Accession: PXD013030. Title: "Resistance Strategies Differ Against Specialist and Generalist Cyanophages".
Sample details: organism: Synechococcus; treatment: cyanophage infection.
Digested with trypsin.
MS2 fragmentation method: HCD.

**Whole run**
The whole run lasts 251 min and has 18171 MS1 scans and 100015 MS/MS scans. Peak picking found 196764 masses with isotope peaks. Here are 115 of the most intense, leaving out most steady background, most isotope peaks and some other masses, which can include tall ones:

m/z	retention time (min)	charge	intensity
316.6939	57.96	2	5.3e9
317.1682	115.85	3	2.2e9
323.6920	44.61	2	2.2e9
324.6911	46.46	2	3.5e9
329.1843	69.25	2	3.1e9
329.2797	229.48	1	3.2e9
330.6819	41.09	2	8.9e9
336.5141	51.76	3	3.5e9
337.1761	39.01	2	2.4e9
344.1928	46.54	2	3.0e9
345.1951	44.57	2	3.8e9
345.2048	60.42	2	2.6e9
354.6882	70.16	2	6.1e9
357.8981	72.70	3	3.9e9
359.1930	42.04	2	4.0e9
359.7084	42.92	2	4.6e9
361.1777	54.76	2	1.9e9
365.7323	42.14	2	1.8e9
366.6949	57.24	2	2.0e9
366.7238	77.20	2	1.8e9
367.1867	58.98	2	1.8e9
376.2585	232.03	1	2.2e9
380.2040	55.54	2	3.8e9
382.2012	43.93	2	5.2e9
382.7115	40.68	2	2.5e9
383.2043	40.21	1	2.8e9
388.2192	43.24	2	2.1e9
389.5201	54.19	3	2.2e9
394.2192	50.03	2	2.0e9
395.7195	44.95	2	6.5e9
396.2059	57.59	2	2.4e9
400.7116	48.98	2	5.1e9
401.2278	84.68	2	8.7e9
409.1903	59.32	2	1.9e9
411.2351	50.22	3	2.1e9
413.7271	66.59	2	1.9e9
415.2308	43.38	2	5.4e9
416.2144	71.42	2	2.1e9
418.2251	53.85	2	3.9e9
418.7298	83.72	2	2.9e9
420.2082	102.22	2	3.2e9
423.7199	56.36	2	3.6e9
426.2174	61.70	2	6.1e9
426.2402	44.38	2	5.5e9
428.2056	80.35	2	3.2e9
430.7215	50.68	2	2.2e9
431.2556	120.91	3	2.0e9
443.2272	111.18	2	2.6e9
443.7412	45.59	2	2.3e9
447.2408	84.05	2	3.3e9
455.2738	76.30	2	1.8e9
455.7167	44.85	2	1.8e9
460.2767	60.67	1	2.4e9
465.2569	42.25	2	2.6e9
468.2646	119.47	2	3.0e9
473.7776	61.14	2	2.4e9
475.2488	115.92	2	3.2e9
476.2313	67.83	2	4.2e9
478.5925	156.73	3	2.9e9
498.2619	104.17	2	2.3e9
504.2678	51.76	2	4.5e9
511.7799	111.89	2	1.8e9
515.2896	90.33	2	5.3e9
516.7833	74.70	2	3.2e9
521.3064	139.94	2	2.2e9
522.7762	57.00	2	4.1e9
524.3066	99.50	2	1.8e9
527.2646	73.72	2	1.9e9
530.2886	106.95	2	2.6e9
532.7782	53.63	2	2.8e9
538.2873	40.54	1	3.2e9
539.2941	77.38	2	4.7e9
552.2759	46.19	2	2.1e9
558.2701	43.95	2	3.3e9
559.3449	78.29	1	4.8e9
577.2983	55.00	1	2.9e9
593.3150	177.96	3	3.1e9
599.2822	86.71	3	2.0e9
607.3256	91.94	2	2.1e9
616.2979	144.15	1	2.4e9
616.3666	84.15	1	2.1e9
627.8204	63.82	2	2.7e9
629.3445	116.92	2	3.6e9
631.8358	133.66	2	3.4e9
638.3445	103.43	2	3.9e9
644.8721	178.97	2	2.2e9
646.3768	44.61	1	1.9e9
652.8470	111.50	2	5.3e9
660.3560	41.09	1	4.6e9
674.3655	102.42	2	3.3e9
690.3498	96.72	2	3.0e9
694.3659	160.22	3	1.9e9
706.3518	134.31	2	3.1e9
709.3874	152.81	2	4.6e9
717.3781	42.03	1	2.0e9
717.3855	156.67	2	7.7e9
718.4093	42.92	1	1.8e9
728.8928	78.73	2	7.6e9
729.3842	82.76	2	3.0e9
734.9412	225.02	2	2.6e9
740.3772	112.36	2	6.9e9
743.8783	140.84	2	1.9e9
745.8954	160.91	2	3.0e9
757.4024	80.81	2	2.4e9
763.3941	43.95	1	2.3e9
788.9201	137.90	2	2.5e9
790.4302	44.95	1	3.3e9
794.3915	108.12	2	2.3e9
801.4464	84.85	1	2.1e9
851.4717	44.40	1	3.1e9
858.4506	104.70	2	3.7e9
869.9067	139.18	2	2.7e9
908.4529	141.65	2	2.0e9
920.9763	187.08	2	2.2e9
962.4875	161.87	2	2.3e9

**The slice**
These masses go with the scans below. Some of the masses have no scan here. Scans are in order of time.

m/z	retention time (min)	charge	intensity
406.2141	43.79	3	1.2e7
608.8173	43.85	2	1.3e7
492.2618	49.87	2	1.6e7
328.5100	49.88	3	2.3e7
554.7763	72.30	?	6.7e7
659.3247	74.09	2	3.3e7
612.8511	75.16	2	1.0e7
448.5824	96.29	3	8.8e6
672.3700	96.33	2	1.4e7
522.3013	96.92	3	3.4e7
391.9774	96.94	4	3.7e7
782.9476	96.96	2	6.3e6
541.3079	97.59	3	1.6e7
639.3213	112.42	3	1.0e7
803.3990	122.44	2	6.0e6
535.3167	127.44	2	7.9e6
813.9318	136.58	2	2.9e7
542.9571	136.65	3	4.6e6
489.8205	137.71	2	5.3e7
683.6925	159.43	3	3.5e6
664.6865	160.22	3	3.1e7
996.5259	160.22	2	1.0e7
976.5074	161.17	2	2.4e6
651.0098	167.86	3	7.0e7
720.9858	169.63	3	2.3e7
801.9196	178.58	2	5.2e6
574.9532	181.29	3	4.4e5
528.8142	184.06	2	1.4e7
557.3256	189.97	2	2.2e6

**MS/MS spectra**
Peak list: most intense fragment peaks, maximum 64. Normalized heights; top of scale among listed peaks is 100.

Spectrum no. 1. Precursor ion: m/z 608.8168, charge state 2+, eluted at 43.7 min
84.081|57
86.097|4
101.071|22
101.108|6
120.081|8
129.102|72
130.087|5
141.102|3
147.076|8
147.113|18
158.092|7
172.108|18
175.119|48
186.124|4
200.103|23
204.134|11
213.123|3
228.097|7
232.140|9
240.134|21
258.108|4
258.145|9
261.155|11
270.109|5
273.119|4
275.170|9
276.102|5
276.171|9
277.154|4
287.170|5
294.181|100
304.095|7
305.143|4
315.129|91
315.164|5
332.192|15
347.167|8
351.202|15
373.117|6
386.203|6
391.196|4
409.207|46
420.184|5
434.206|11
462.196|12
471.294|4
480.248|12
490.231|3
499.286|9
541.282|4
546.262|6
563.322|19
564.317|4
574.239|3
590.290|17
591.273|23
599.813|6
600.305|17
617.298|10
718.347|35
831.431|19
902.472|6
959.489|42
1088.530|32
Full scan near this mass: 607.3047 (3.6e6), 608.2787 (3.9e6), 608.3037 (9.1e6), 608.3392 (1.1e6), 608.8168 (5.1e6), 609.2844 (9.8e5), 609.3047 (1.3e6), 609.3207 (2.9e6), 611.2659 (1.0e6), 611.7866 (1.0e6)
Peak assignments: 84.081 imm(K-NH3), 86.097 imm(L/I), 101.071 imm(Q), 101.108 a1, 158.092 y1-NH3, 175.119 y1, 240.134 b2-H2O, 258.108 EGA internal, 258.145 b2, 287.170 a3, 315.164 b3, 386.203 b4, 471.294 a5, 480.248 y9^2, 499.286 b5, 546.262 y4, 599.813 precursor-H2O^2, 600.305 precursor-NH3^2, 617.298 y5, 718.347 y6, 831.431 y7, 902.472 y8, 959.489 y9, 1088.530 y10
Candidates:
* KEGAITANQER, probability 99%

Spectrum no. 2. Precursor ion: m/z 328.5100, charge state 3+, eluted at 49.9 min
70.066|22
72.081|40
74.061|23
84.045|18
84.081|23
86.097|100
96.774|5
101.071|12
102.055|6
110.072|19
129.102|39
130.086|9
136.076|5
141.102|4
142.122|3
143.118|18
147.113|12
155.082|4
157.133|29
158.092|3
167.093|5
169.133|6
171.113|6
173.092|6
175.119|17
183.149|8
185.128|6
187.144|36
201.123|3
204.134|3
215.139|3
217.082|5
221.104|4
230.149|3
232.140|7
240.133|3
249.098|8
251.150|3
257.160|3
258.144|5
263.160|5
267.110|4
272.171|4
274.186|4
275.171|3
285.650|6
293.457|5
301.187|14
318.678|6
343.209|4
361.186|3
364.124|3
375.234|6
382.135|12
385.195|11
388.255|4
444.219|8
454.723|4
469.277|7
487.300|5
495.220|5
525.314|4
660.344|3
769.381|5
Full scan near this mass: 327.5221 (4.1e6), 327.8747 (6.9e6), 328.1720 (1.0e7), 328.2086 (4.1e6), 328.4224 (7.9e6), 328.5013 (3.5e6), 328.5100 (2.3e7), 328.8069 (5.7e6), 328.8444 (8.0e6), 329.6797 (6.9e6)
Peak assignments: 74.061 y1^2, 84.045 imm(E-H2O), 84.081 imm(K-NH3), 86.097 imm(L/I), 101.071 imm(Q), 102.055 imm(E), 110.072 imm(H), 129.102 y1-H2O, 130.086 y1-NH3, 147.113 y1, 187.144 a2, 215.139 b2, 257.160 y2-H2O, 258.144 y2-NH3, 263.160 y4^2, 275.171 y2, 318.678 y5-H2O^2, 364.124 DEH-H2O internal, 382.135 DEH internal, 385.195 y6^2, 388.255 y3, 495.220 IDEH internal, 525.314 y4, 769.381 y6
Candidates:
* TIDEHIQK, probability 99%

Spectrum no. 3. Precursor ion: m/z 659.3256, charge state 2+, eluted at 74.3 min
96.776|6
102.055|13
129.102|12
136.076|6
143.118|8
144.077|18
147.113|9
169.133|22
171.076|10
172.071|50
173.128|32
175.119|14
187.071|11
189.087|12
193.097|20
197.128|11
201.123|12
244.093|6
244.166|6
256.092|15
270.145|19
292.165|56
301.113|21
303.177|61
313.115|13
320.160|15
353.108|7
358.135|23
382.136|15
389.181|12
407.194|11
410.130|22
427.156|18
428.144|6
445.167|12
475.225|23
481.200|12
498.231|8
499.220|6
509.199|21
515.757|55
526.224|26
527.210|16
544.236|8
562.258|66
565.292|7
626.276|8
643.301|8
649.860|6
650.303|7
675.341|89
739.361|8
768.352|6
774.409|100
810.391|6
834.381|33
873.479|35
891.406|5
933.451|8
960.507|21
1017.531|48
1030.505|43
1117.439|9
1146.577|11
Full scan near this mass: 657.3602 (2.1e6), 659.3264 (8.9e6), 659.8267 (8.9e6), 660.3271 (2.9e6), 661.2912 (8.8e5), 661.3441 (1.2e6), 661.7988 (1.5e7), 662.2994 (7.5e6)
Peak assignments: 102.055 imm(E), 144.077 a2, 172.071 b2, 173.128 LS-CO internal, 175.119 y1, 187.071 GE internal, 201.123 LS internal, 244.093 DQ internal, 301.113 b3, 303.177 y2, 358.135 b4, 427.156 b5-H2O, 445.167 b5, 475.225 y4, 526.224 b6-H2O, 544.236 b6, 562.258 y5, 643.301 b7, 675.341 y6, 774.409 y7, 873.479 y8, 960.507 y9, 1017.531 y10, 1146.577 y11
Candidates:
* [+57.0215]-GGEGSVVLSGDQR, probability 65%
* none of these, probability 35%

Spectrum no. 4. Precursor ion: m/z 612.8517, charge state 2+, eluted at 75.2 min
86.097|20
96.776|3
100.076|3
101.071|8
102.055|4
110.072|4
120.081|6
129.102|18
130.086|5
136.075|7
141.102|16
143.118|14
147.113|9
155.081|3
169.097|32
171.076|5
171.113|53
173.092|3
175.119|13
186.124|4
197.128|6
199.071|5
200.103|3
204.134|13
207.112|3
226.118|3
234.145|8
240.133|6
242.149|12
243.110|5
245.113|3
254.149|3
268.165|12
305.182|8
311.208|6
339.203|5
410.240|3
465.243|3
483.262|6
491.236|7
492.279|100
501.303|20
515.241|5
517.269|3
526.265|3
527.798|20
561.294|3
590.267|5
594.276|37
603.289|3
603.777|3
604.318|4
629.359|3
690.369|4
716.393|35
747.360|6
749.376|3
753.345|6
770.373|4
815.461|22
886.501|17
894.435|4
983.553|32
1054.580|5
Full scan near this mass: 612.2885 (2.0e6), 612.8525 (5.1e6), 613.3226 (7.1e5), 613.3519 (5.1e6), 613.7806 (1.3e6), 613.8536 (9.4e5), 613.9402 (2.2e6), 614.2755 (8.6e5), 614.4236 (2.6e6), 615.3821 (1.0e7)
Peak assignments: 101.071 imm(Q), 129.102 y1-H2O, 130.086 y1-NH3, 141.102 AP-CO internal, 143.118 a2, 147.113 y1, 169.097 AP internal, 171.113 b2, 197.128 PV internal, 226.118 QP internal, 234.145 y2, 240.133 AAP internal, 242.149 b3, 268.165 PAV internal, 305.182 y3, 311.208 a4, 339.203 b4, 410.240 b5, 492.279 y10^2, 501.303 y5, 527.798 y11^2, 629.359 y6, 716.393 y7, 815.461 y8, 886.501 y9, 983.553 y10, 1054.580 y11
Candidates:
* VAAPAVSQPVASK, probability 99%

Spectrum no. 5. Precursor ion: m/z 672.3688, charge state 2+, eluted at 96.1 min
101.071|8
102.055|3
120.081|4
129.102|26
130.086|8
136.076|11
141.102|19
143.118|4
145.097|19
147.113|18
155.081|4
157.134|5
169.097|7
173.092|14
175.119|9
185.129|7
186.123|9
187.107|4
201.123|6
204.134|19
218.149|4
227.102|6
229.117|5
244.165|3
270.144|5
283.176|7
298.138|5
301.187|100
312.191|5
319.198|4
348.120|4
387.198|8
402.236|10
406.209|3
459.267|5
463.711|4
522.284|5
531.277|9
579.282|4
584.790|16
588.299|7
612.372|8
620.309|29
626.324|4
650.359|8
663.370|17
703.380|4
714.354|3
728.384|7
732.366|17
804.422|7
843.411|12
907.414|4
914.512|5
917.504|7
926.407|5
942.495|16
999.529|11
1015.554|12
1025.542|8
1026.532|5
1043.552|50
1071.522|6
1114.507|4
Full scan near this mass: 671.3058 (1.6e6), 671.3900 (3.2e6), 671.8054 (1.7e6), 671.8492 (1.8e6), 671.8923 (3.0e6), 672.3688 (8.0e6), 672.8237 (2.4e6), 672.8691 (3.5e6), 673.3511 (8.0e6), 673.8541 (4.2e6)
Peak assignments: 102.055 imm(E), 120.081 imm(F), 129.102 y1-H2O, 130.086 y1-NH3, 147.113 y1, 155.081 PG internal, 186.123 y2-H2O, 187.107 y2-NH3, 204.134 y2, 227.102 EP internal, 283.176 y3-H2O, 301.187 y3, 312.191 TPL internal, 387.198 b3, 402.236 y4, 406.209 b7-H2O^2, 522.284 b9^2, 612.372 y6, 714.354 b6-H2O, 732.366 b6, 914.512 a8, 942.495 b8, 1015.554 a9, 1025.542 b9-H2O, 1026.532 b9-NH3, 1043.552 b9
Candidates:
* RTEPFTPLTPGK, probability 99%

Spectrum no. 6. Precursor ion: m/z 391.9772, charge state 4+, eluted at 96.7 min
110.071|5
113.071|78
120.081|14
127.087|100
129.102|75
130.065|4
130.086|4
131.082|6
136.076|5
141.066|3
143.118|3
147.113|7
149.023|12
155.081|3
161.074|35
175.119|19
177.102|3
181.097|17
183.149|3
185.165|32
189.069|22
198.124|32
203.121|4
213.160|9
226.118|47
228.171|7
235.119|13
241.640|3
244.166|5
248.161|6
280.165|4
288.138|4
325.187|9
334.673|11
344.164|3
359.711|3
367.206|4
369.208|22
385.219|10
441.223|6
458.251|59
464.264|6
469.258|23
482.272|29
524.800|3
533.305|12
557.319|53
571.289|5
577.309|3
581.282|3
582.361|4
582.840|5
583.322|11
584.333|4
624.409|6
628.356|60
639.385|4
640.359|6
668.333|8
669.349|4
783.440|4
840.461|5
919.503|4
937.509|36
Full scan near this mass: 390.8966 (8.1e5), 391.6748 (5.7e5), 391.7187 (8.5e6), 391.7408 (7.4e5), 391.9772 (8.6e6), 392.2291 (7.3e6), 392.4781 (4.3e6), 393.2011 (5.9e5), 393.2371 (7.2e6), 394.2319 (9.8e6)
Peak assignments: 110.071 imm(H), 129.102 y1-H2O, 130.086 y1-NH3, 147.113 y1, 161.074 a2, 189.069 b2, 241.640 y4^2, 248.161 y2, 288.138 b3, 367.206 y3-H2O, 385.219 y3, 464.264 y4-H2O, 469.258 y9^2, 482.272 y4, 533.305 y10^2, 582.840 y11^2, 583.322 y5, 639.385 y12^2, 783.440 y7, 840.461 y8, 919.503 y9-H2O, 937.509 y9
Candidates:
* GMVLVKPGSITPHTK, probability 99%

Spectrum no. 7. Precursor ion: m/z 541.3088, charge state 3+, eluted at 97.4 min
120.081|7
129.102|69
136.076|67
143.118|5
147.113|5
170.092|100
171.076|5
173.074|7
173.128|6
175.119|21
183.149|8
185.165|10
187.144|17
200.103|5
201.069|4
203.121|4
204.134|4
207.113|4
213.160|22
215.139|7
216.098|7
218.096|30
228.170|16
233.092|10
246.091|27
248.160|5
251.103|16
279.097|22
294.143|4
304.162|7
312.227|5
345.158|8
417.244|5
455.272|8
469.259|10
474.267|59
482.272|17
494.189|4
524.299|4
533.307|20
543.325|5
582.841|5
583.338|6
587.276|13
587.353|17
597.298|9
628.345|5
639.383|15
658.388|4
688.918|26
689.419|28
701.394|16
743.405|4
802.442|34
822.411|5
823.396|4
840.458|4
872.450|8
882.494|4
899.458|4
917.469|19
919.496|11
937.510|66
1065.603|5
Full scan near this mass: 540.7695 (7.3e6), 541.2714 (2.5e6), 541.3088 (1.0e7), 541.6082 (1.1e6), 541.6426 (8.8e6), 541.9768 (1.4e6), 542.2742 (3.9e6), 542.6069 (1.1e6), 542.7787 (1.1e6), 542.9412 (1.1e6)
Peak assignments: 129.102 y1-H2O, 147.113 y1, 218.096 a2, 246.091 b2, 248.160 y2, 312.227 VLV internal, 345.158 b3, 469.259 y9^2, 482.272 y4, 524.299 y10-H2O^2, 533.307 y10^2, 582.841 y11^2, 583.338 y11^2+i, 639.383 y12^2, 688.918 y13^2, 689.419 y13^2+i, 840.458 y8, 919.496 y9-H2O, 937.510 y9, 1065.603 y10
Candidates:
* [+57.0215]-GMVLVKPGSITPHTK, probability 45%
* GM[+57.0215]VLVKPGSITPHTK, probability 20%
* none of these, probability 35%
The doubt is over which residue is modified.

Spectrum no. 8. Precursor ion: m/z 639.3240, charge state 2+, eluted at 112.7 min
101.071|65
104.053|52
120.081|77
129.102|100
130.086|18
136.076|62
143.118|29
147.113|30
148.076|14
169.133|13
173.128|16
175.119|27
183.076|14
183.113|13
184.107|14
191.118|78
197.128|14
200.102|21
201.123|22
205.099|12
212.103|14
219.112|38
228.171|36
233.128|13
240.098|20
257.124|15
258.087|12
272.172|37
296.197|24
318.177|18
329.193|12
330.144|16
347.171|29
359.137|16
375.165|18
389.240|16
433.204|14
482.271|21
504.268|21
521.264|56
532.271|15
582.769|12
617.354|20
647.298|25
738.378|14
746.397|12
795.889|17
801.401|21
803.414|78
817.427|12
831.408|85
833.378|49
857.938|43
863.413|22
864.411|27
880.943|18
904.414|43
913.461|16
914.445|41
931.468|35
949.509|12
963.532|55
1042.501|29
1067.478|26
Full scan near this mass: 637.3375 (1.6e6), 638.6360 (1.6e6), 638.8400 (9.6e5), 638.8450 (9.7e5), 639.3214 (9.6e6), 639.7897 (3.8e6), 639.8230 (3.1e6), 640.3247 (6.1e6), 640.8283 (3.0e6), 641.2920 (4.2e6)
Peak assignments: 101.071 imm(Q), 120.081 imm(F), 129.102 y1-H2O, 130.086 y1-NH3, 147.113 y1, 191.118 a2, 219.112 b2, 330.144 b3-NH3, 347.171 b3, 389.240 y3, 504.268 y4, 521.264 y9-H2O^2, 617.354 y5, 746.397 y6, 803.414 y7, 913.461 y8-H2O, 914.445 y8-NH3, 931.468 y8, 1042.501 y9-NH3
Candidates:
* AFQQGELDLEK, probability 99%

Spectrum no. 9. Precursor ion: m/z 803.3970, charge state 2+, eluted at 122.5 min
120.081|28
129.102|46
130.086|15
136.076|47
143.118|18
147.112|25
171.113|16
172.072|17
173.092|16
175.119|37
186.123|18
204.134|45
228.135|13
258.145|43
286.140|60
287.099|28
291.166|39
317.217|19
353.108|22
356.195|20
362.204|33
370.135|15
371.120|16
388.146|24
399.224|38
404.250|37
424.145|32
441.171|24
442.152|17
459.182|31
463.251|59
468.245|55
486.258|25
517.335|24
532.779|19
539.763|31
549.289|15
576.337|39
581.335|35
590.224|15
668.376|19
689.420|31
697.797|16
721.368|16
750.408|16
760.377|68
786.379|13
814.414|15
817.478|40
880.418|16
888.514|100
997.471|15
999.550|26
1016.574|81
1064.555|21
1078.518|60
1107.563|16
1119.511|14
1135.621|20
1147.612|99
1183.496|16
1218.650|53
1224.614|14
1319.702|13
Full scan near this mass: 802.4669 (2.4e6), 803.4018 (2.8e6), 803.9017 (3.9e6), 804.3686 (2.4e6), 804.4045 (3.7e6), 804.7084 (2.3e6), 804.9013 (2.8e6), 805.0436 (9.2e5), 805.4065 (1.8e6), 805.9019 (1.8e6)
Peak assignments: 129.102 y1-H2O, 130.086 y1-NH3, 147.112 y1, 172.072 b2, 173.092 TA internal, 186.123 y2-H2O, 204.134 y2, 287.099 b3, 291.166 y3, 362.204 y4, 370.135 b4-H2O, 371.120 b4-NH3, 388.146 b4, 441.171 b5-H2O, 442.152 b5-NH3, 459.182 b5, 463.251 y5, 576.337 y6, 590.224 b6, 689.420 y7, 817.478 y8, 888.514 y9, 999.550 y10-NH3, 1016.574 y10, 1147.612 y11, 1218.650 y12, 1319.702 y13
Candidates:
* GNDTAMQAQLLTASGK, probability 99%

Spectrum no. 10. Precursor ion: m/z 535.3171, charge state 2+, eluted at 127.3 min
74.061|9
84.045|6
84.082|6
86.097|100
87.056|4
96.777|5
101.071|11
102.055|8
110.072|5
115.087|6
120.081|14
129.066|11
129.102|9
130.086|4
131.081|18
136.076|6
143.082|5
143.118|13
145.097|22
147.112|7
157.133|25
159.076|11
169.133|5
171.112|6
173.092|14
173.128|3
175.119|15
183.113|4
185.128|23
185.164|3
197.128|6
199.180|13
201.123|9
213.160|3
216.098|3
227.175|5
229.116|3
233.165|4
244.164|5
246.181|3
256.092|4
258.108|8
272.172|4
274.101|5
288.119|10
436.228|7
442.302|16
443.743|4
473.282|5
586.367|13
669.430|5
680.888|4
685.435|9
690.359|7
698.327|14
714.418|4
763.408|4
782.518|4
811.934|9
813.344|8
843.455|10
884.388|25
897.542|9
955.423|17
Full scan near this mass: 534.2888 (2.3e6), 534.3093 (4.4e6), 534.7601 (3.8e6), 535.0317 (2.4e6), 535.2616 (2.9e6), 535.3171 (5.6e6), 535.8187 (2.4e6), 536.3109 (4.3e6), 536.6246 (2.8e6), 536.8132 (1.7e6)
Peak assignments: 74.061 a1, 84.082 imm(K-NH3), 86.097 imm(L/I), 87.056 imm(N), 129.102 y1-H2O, 130.086 y1-NH3, 145.097 a2, 147.112 y1, 173.092 b2, 246.181 y2, 288.119 b3, 442.302 y4, 669.430 y6, 782.518 y7, 897.542 y8
Candidates:
* TADLNIPVVK, probability 99%
Likely co-fragmented peptide: IAADFDNFR, 2+, precursor 534.76. Ions: 175.119 y1, 185.128 b2, 436.228 y3, 698.327 y5, 884.388 y7, 955.423 y8

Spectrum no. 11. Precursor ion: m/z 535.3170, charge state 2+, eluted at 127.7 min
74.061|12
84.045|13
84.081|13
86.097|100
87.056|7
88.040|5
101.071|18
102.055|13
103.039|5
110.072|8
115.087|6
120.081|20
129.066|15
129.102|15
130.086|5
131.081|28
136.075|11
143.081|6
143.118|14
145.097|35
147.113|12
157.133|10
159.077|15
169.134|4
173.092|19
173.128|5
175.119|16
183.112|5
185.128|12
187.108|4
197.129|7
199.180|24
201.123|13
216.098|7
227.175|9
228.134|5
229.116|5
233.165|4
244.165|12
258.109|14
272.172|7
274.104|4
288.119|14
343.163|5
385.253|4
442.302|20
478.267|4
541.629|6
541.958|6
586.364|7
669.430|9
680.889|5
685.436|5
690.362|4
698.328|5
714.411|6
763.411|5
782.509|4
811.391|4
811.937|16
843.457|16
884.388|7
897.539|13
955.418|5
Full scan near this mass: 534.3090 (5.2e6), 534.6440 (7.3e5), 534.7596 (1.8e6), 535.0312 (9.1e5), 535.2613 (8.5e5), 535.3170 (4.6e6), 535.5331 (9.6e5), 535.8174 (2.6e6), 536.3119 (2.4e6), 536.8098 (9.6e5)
Same precursor as scan 10 and at about the same time. Recurring here: scan 10's b2, b3, y1, y4, y6, y7 and y8.
Peak assignments: 74.061 a1, 84.081 imm(K-NH3), 86.097 imm(L/I), 87.056 imm(N), 88.040 imm(D), 129.102 y1-H2O, 130.086 y1-NH3, 145.097 a2, 147.113 y1, 173.092 b2, 288.119 b3, 343.163 DLN internal, 442.302 y4, 669.430 y6, 782.509 y7, 897.539 y8
Candidates:
* TADLNIPVVK, probability 99%

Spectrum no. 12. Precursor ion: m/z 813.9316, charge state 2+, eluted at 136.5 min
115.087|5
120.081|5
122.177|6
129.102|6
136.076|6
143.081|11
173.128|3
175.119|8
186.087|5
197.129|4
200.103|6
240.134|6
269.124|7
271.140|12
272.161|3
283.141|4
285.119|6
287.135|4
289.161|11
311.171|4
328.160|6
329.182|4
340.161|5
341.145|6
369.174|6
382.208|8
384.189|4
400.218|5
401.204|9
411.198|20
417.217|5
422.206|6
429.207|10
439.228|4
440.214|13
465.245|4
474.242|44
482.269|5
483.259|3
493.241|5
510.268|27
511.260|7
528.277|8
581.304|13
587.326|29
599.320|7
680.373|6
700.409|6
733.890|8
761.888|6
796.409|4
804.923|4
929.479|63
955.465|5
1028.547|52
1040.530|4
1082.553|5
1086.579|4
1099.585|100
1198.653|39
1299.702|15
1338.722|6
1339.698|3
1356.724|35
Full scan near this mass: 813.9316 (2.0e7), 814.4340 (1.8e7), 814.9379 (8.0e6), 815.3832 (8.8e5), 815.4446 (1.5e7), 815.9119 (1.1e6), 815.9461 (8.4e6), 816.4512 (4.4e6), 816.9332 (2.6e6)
Peak assignments: 115.087 a2, 143.081 b2, 175.119 y1, 186.087 QG internal, 200.103 AQ internal, 269.124 QGT-H2O internal, 271.140 b3, 272.161 TVA internal, 287.135 QGT internal, 289.161 y2, 328.160 b4, 329.182 GTVA internal, 411.198 b5-H2O, 417.217 y3, 429.207 b5, 465.245 y8^2, 474.242 y4, 510.268 b6-H2O, 528.277 b6, 581.304 b7-H2O, 587.326 y5, 599.320 b7, 680.373 b8-H2O, 700.409 y6, 733.890 y14-H2O^2, 804.923 precursor-H2O^2, 929.479 y8, 1028.547 y9, 1040.530 b11, 1082.553 y10-NH3, 1099.585 y10, 1198.653 y11, 1299.702 y12, 1339.698 y13-NH3, 1356.724 y13
Candidates:
* AAQGTVAVDNILGQNR, probability 99%

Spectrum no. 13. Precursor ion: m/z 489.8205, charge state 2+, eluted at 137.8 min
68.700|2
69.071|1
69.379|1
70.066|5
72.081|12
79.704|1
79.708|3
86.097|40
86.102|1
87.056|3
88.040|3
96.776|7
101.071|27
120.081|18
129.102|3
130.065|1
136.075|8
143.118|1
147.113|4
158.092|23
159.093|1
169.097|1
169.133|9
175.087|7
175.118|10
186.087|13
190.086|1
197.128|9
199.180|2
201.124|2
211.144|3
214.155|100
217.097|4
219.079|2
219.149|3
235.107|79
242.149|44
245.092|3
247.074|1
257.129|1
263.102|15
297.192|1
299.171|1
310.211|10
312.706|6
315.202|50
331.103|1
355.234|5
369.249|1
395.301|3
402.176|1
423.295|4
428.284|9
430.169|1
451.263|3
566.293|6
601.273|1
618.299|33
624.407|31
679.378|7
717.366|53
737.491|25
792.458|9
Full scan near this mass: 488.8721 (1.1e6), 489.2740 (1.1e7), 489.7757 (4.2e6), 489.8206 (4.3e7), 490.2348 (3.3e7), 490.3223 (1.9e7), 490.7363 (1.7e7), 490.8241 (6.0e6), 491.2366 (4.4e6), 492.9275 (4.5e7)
Peak assignments: 70.066 imm(P), 72.081 imm(V), 86.097 imm(L/I), 101.071 a1, 129.102 y1-H2O, 147.113 y1, 169.097 PA internal, 169.133 PV-CO internal, 197.128 PV internal, 201.124 y2-NH3, 211.144 LP internal, 214.155 a2, 242.149 b2, 297.192 y3-H2O, 310.211 LPV internal, 312.706 y6^2, 315.202 y3, 355.234 b3, 369.249 y7^2, 423.295 ILPV internal, 428.284 y4, 624.407 y6, 737.491 y7
Candidates:
* [+57.0215]-AILPVLPAK, probability 55%
* none of these, probability 45%

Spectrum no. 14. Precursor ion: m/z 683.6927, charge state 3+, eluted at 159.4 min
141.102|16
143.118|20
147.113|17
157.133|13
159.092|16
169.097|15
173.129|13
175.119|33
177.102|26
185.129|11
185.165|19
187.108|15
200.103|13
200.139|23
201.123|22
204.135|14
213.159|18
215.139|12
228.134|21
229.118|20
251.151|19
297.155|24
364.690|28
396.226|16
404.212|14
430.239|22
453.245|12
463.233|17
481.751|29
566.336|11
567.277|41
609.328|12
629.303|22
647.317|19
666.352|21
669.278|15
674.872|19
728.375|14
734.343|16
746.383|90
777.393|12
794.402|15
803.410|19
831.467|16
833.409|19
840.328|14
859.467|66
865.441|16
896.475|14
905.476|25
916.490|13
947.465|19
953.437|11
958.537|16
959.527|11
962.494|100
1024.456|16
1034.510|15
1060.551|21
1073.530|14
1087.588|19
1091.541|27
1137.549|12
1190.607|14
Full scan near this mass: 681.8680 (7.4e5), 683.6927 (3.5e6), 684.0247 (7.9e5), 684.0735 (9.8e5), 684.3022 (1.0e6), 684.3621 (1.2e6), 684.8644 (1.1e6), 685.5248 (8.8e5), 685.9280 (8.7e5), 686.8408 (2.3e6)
Peak assignments: 141.102 PA-CO internal, 169.097 PA internal, 185.165 VL-CO internal, 187.108 y1-NH3, 200.103 AQ internal, 200.139 QV-CO internal, 201.123 VE-CO internal, 204.135 y1, 213.159 VL internal, 228.134 QV internal, 229.118 VE internal, 251.151 b2, 297.155 PAQ internal, 364.690 b7-H2O^2, 396.226 PAQV internal, 404.212 y3, 430.239 b8^2, 463.233 b4, 481.751 y8^2, 567.277 y4, 609.328 PDPSVL internal, 629.303 b6-H2O, 647.317 b6, 666.352 y5, 728.375 b7-H2O, 746.383 b7, 794.402 y6, 859.467 b8, 865.441 y7, 958.537 b9, 962.494 y8, 1073.530 y9-H2O, 1087.588 b10, 1091.541 y9, 1190.607 y10
Candidates:
* HLPDPSVLVEPAQVYAEK[+57.0215], probability 55%
* HLPDPSVLVEPAQVYAE[+57.0215]K, probability 20%
* none of these, probability 25%
The doubt is over which residue is modified.

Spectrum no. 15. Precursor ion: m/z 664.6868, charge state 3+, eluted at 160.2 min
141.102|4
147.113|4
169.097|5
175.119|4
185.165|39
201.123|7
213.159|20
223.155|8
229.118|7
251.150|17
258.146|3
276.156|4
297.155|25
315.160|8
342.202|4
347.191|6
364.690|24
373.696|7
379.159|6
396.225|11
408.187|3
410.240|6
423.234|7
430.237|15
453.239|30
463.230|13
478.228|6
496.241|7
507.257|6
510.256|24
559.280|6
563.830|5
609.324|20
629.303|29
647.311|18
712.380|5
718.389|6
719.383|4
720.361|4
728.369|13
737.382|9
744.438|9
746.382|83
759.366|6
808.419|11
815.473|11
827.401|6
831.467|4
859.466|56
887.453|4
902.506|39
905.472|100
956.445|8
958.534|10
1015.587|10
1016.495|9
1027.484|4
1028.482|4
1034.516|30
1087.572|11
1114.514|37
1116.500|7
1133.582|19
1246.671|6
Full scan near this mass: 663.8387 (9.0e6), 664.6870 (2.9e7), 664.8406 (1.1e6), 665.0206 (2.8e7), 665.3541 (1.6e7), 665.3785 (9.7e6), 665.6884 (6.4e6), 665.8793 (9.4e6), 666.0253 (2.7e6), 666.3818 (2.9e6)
Peak assignments: 141.102 PA-CO internal, 147.113 y1, 169.097 PA internal, 185.165 VL-CO internal, 201.123 VE-CO internal, 213.159 VL internal, 223.155 a2, 229.118 VE internal, 251.150 b2, 258.146 y2-H2O, 276.156 y2, 297.155 PAQ internal, 342.202 LVE internal, 347.191 y3, 364.690 b7-H2O^2, 373.696 b7^2, 396.225 PAQV internal, 430.237 b8^2, 453.239 y8^2, 463.230 b4, 496.241 PDPSV internal, 510.256 y4, 609.324 y5, 629.303 b6-H2O, 647.311 b6, 718.389 a7, 720.361 y6-NH3, 728.369 b7-H2O, 737.382 y6, 746.382 b7, 808.419 y7, 831.467 a8, 859.466 b8, 887.453 y8-H2O, 905.472 y8, 958.534 b9, 1016.495 y9-H2O, 1034.516 y9, 1087.572 b10, 1133.582 y10, 1246.671 y11
Candidates:
* HLPDPSVLVEPAQVYAEK, probability 99%

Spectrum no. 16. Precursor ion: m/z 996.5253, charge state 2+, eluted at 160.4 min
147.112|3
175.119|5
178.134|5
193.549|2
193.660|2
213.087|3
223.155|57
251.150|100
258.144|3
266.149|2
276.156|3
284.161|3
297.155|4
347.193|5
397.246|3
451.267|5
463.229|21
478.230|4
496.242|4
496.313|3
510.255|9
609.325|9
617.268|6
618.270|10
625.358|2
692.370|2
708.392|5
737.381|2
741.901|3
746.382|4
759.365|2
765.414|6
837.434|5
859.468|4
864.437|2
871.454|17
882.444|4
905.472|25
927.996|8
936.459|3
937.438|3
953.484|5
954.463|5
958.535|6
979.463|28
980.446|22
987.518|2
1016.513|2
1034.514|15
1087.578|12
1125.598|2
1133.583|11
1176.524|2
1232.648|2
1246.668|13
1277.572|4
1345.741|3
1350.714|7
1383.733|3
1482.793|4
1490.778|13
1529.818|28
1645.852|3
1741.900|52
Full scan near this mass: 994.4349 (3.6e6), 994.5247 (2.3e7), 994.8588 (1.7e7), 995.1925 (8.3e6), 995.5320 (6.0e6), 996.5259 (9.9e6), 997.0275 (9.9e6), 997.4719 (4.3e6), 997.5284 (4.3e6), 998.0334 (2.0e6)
The same neutral mass as scan 15, at another charge and at about the same time. Recurring here: that scan's y3, y4, y5, y6, y8, y9, y10 and y11.
Peak assignments: 147.112 y1, 213.087 PD internal, 223.155 a2, 251.150 b2, 258.144 y2-H2O, 266.149 PSV-H2O internal, 276.156 y2, 284.161 PSV internal, 297.155 PAQ internal, 347.193 y3, 397.246 PSVL internal, 463.229 b4, 496.242 PDPSV internal, 496.313 PSVLV internal, 510.255 y4, 609.325 y5, 625.358 PSVLVE internal, 692.370 b13^2, 737.381 y6, 741.901 b14^2, 746.382 b7, 765.414 y14^2, 859.468 b8, 871.454 y16^2, 905.472 y8, 927.996 y17^2, 958.535 b9, 987.518 precursor-H2O^2, 1016.513 y9-H2O, 1034.514 y9, 1087.578 b10, 1133.583 y10, 1246.668 y11, 1345.741 y12, 1383.733 b13, 1482.793 b14, 1529.818 y14, 1645.852 b15, 1741.900 y16
Candidates:
* HLPDPSVLVEPAQVYAEK, probability 99%

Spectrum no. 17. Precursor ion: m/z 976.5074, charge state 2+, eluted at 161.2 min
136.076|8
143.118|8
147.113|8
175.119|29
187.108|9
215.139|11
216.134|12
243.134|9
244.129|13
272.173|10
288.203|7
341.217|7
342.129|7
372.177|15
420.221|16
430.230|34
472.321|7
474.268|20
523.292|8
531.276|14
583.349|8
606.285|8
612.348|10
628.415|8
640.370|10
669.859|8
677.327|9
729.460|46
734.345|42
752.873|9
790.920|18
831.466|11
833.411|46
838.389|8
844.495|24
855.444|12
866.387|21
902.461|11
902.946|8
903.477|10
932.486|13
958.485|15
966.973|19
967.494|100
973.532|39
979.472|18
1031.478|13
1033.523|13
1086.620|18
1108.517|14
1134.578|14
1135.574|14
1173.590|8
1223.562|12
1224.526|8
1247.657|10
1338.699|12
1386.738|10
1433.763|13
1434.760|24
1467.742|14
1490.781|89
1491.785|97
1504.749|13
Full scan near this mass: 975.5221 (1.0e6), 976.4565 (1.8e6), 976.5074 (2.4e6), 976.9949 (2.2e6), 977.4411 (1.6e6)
Peak assignments: 175.119 y1, 215.139 a2, 243.134 b2, 288.203 y2, 341.217 GVAL internal, 372.177 b3, 472.321 y4, 612.348 y11^2, 628.415 y6, 669.859 y12^2, 729.460 y7, 790.920 y14^2, 838.389 a7, 844.495 y8, 855.444 y15^2, 866.387 b7, 903.477 y16-NH3^2, 967.494 precursor-H2O^2, 973.532 y9, 979.472 b8, 1086.620 y10, 1108.517 b9, 1338.699 y12, 1467.742 y13
Candidates:
* EIELEDHIEN[+0.9840]TGVALIR, probability 99%

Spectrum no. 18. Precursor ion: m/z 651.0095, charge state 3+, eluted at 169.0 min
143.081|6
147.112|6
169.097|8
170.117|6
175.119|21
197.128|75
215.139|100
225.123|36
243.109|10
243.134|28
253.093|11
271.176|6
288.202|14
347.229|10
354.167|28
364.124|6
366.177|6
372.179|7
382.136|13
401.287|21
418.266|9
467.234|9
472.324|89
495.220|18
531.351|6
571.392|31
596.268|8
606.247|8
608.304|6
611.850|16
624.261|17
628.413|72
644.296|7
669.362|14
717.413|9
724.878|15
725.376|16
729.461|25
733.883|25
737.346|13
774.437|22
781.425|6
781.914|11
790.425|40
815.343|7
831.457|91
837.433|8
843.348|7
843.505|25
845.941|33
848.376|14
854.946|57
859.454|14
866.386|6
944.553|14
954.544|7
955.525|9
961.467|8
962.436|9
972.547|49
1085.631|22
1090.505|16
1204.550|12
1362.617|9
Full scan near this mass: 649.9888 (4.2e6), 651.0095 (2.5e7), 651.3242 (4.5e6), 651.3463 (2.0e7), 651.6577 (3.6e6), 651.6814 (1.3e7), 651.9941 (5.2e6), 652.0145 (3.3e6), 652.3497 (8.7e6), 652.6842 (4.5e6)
Relative to scan 17, the neutral mass is about 0.99 Da lighter. Recurring here: that scan's b2, b3, b7, y1, y2, y4, y6 and y7. Shifted by that mass, divided by the ion's charge: that scan's y8 to 843.505, y9 to 972.547, y10 to 1085.631, y11^2 to 611.850, y12^2 to 669.362.
Peak assignments: 175.119 y1, 215.139 a2, 225.123 b2-H2O, 243.134 b2, 253.093 DH internal, 271.176 y2-NH3, 288.202 y2, 354.167 b3-H2O, 364.124 EDH-H2O internal, 366.177 DHI internal, 372.179 b3, 382.136 EDH internal, 401.287 y3, 472.324 y4, 495.220 LEDH internal, 571.392 y5, 611.850 y11^2, 628.413 y6, 669.362 y12^2, 724.878 y13-H2O^2, 725.376 y13-NH3^2, 729.461 y7, 733.883 y13^2, 781.425 y14-H2O^2, 781.914 y14-NH3^2, 790.425 y14^2, 843.505 y8, 845.941 y15-H2O^2, 848.376 b7-H2O, 854.946 y15^2, 866.386 b7, 954.544 y9-H2O, 955.525 y9-NH3, 961.467 b8-H2O, 972.547 y9, 1085.631 y10, 1090.505 b9-H2O, 1204.550 b10-H2O, 1362.617 b12-H2O
Candidates:
* EIELEDHIENTGVALIR, probability 99%

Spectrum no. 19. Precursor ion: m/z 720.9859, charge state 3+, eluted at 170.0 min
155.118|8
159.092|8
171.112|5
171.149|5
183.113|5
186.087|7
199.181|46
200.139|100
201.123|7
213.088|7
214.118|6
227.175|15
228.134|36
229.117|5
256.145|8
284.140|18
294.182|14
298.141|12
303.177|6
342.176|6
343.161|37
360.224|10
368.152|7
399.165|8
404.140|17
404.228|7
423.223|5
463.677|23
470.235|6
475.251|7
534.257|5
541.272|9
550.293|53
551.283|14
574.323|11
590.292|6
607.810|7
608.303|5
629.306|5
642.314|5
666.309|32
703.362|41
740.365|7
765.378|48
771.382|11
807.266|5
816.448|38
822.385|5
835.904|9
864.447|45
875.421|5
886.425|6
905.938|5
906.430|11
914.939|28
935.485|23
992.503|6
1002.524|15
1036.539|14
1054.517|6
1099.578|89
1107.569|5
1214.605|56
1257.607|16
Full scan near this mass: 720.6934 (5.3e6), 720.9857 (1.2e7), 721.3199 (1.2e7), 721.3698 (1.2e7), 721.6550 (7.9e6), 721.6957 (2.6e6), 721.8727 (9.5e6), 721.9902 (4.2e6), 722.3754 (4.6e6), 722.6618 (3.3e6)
Peak assignments: -
Candidates: none found

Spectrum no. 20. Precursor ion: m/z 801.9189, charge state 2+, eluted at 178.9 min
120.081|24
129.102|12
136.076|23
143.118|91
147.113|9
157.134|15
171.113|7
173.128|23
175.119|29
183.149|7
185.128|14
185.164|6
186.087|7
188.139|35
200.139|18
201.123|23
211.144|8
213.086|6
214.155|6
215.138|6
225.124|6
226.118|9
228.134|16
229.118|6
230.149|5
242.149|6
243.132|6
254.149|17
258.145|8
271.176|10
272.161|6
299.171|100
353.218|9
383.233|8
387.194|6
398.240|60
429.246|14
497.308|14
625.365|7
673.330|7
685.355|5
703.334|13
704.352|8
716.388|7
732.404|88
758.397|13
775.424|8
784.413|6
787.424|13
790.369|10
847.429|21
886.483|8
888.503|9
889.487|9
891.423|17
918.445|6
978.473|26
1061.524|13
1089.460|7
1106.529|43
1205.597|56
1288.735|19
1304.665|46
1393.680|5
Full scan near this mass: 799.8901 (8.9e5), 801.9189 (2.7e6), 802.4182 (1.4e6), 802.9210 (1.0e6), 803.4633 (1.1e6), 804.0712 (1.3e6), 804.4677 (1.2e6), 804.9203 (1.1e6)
Peak assignments: 120.081 imm(F), 143.118 a1, 171.113 b1, 175.119 y1, 200.139 QV-CO internal, 213.086 DP internal, 215.138 LE-CO internal, 225.124 LE-H2O internal, 228.134 QV internal, 243.132 LE internal, 271.176 a2, 299.171 b2, 398.240 b3, 429.246 PAFL internal, 497.308 b4, 625.365 b5, 732.404 y6, 847.429 y7, 978.473 y8, 1106.529 y9, 1205.597 y10, 1304.665 y11
Candidates:
* [+57.0215]-LQVVQMDPAFLER, probability 90%

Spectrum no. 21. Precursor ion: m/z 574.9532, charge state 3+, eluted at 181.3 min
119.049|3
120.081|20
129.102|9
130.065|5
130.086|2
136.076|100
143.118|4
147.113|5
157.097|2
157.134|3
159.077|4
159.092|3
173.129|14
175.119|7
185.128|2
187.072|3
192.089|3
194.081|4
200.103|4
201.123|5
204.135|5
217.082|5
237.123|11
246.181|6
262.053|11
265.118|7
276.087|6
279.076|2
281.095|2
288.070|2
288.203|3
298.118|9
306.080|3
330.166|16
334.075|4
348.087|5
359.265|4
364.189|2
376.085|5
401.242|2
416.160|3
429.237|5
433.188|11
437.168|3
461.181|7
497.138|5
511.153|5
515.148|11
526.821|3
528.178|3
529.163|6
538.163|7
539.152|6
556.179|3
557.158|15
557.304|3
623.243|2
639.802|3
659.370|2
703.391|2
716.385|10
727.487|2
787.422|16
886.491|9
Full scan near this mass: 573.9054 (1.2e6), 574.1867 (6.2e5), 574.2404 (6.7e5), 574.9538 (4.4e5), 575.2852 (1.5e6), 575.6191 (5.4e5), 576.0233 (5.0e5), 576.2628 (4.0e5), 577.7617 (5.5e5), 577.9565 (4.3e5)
Peak assignments: 136.076 imm(Y), 159.077 b2, 159.092 imm(W), 437.168 b4, 623.243 b5, 639.802 b11^2, 886.491 y9
Candidates:
* TGYDWVDKELAAQGVA, probability 90%

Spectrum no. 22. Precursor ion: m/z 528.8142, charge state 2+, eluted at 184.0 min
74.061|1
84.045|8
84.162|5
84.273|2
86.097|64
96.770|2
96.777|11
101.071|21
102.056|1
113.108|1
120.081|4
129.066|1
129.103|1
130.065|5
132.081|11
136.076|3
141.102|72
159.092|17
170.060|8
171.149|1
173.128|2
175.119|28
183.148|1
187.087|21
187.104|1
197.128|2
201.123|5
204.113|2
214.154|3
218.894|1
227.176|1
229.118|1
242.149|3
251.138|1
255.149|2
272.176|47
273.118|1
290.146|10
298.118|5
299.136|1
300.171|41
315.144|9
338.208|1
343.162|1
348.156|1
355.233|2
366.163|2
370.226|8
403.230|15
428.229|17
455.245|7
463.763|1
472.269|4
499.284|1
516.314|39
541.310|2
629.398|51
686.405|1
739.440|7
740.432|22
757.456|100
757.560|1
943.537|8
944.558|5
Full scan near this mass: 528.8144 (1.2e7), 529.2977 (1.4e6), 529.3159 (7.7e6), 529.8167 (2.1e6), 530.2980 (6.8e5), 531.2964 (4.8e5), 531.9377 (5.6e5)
Peak assignments: 84.045 imm(Q-NH3), 86.097 imm(L/I), 101.071 imm(Q), 159.092 imm(W), 175.119 y1, 201.123 LD-CO internal, 214.154 QI-CO internal, 227.176 IL internal, 229.118 LD internal, 242.149 QI internal, 272.176 a2, 273.118 y2-NH3, 290.146 y2, 300.171 b2, 315.144 WQ internal, 355.233 QIL internal, 370.226 y6-H2O^2, 403.230 y3, 428.229 b3, 463.763 y7-NH3^2, 472.269 y7^2, 499.284 y4-NH3, 516.314 y4, 541.310 b4, 629.398 y5, 739.440 y6-H2O, 740.432 y6-NH3, 757.456 y6, 943.537 y7
Candidates:
* LWQILLDR, probability 99%

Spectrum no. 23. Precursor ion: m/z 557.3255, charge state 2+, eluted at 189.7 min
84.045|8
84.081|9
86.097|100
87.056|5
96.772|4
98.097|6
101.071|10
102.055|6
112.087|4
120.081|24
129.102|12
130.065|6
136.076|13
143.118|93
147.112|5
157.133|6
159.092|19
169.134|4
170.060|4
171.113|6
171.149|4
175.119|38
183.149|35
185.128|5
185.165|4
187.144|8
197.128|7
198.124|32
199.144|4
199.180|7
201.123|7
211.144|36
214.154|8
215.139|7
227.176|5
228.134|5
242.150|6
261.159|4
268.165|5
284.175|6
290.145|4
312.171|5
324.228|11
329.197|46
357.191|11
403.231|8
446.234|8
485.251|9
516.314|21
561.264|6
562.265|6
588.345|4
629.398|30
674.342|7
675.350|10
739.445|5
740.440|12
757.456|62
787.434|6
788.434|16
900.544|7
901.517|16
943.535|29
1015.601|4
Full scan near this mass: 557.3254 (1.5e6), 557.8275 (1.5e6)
Relative to scan 22, this peptide measures about 57.02 Da heavier. Shared peaks include that scan's y1, y2, y3, y4, y5, y6 and y7. Moved by the same mass: that scan's b2 to 357.191, b3 to 485.251.
Peak assignments: 84.045 imm(Q-NH3), 86.097 imm(L/I), 101.071 imm(Q), 112.087 imm(R-NH3), 143.118 a1, 159.092 imm(W), 171.113 b1, 175.119 y1, 199.180 IL-CO internal, 214.154 QI-CO internal, 227.176 IL internal, 242.150 QI internal, 290.145 y2, 329.197 a2, 357.191 b2, 403.231 y3, 485.251 b3, 516.314 y4, 629.398 y5, 739.445 y6-H2O, 757.456 y6, 943.535 y7
Candidates:
* [+57.0215]-LWQILLDR, probability 85%
* none of these, probability 15%

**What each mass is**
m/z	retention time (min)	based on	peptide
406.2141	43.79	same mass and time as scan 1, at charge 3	KEGAITANQER
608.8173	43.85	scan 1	KEGAITANQER
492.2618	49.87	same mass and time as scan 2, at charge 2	TIDEHIQK
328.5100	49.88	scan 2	TIDEHIQK
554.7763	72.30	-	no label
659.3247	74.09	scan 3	[+57.0215]-GGEGSVVLSGDQR (uncertain)
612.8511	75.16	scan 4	VAAPAVSQPVASK
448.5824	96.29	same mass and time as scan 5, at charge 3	RTEPFTPLTPGK
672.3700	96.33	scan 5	RTEPFTPLTPGK
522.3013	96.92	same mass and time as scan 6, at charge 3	GMVLVKPGSITPHTK
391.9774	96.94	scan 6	GMVLVKPGSITPHTK
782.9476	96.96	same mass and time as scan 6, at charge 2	GMVLVKPGSITPHTK
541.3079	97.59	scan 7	[+57.0215]-GMVLVKPGSITPHTK (only a guess)
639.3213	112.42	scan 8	AFQQGELDLEK
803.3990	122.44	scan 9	GNDTAMQAQLLTASGK
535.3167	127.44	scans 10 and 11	TADLNIPVVK
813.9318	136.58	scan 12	AAQGTVAVDNILGQNR
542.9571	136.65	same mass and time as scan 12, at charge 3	AAQGTVAVDNILGQNR
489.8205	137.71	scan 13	[+57.0215]-AILPVLPAK (uncertain)
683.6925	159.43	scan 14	HLPDPSVLVEPAQVYAEK[+57.0215] (uncertain)
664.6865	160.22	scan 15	HLPDPSVLVEPAQVYAEK
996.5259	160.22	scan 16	HLPDPSVLVEPAQVYAEK
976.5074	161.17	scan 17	EIELEDHIEN[+0.9840]TGVALIR
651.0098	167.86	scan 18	EIELEDHIENTGVALIR
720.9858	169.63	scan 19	no label
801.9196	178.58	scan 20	[+57.0215]-LQVVQMDPAFLER
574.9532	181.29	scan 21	TGYDWVDKELAAQGVA
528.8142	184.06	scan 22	LWQILLDR
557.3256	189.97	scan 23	[+57.0215]-LWQILLDR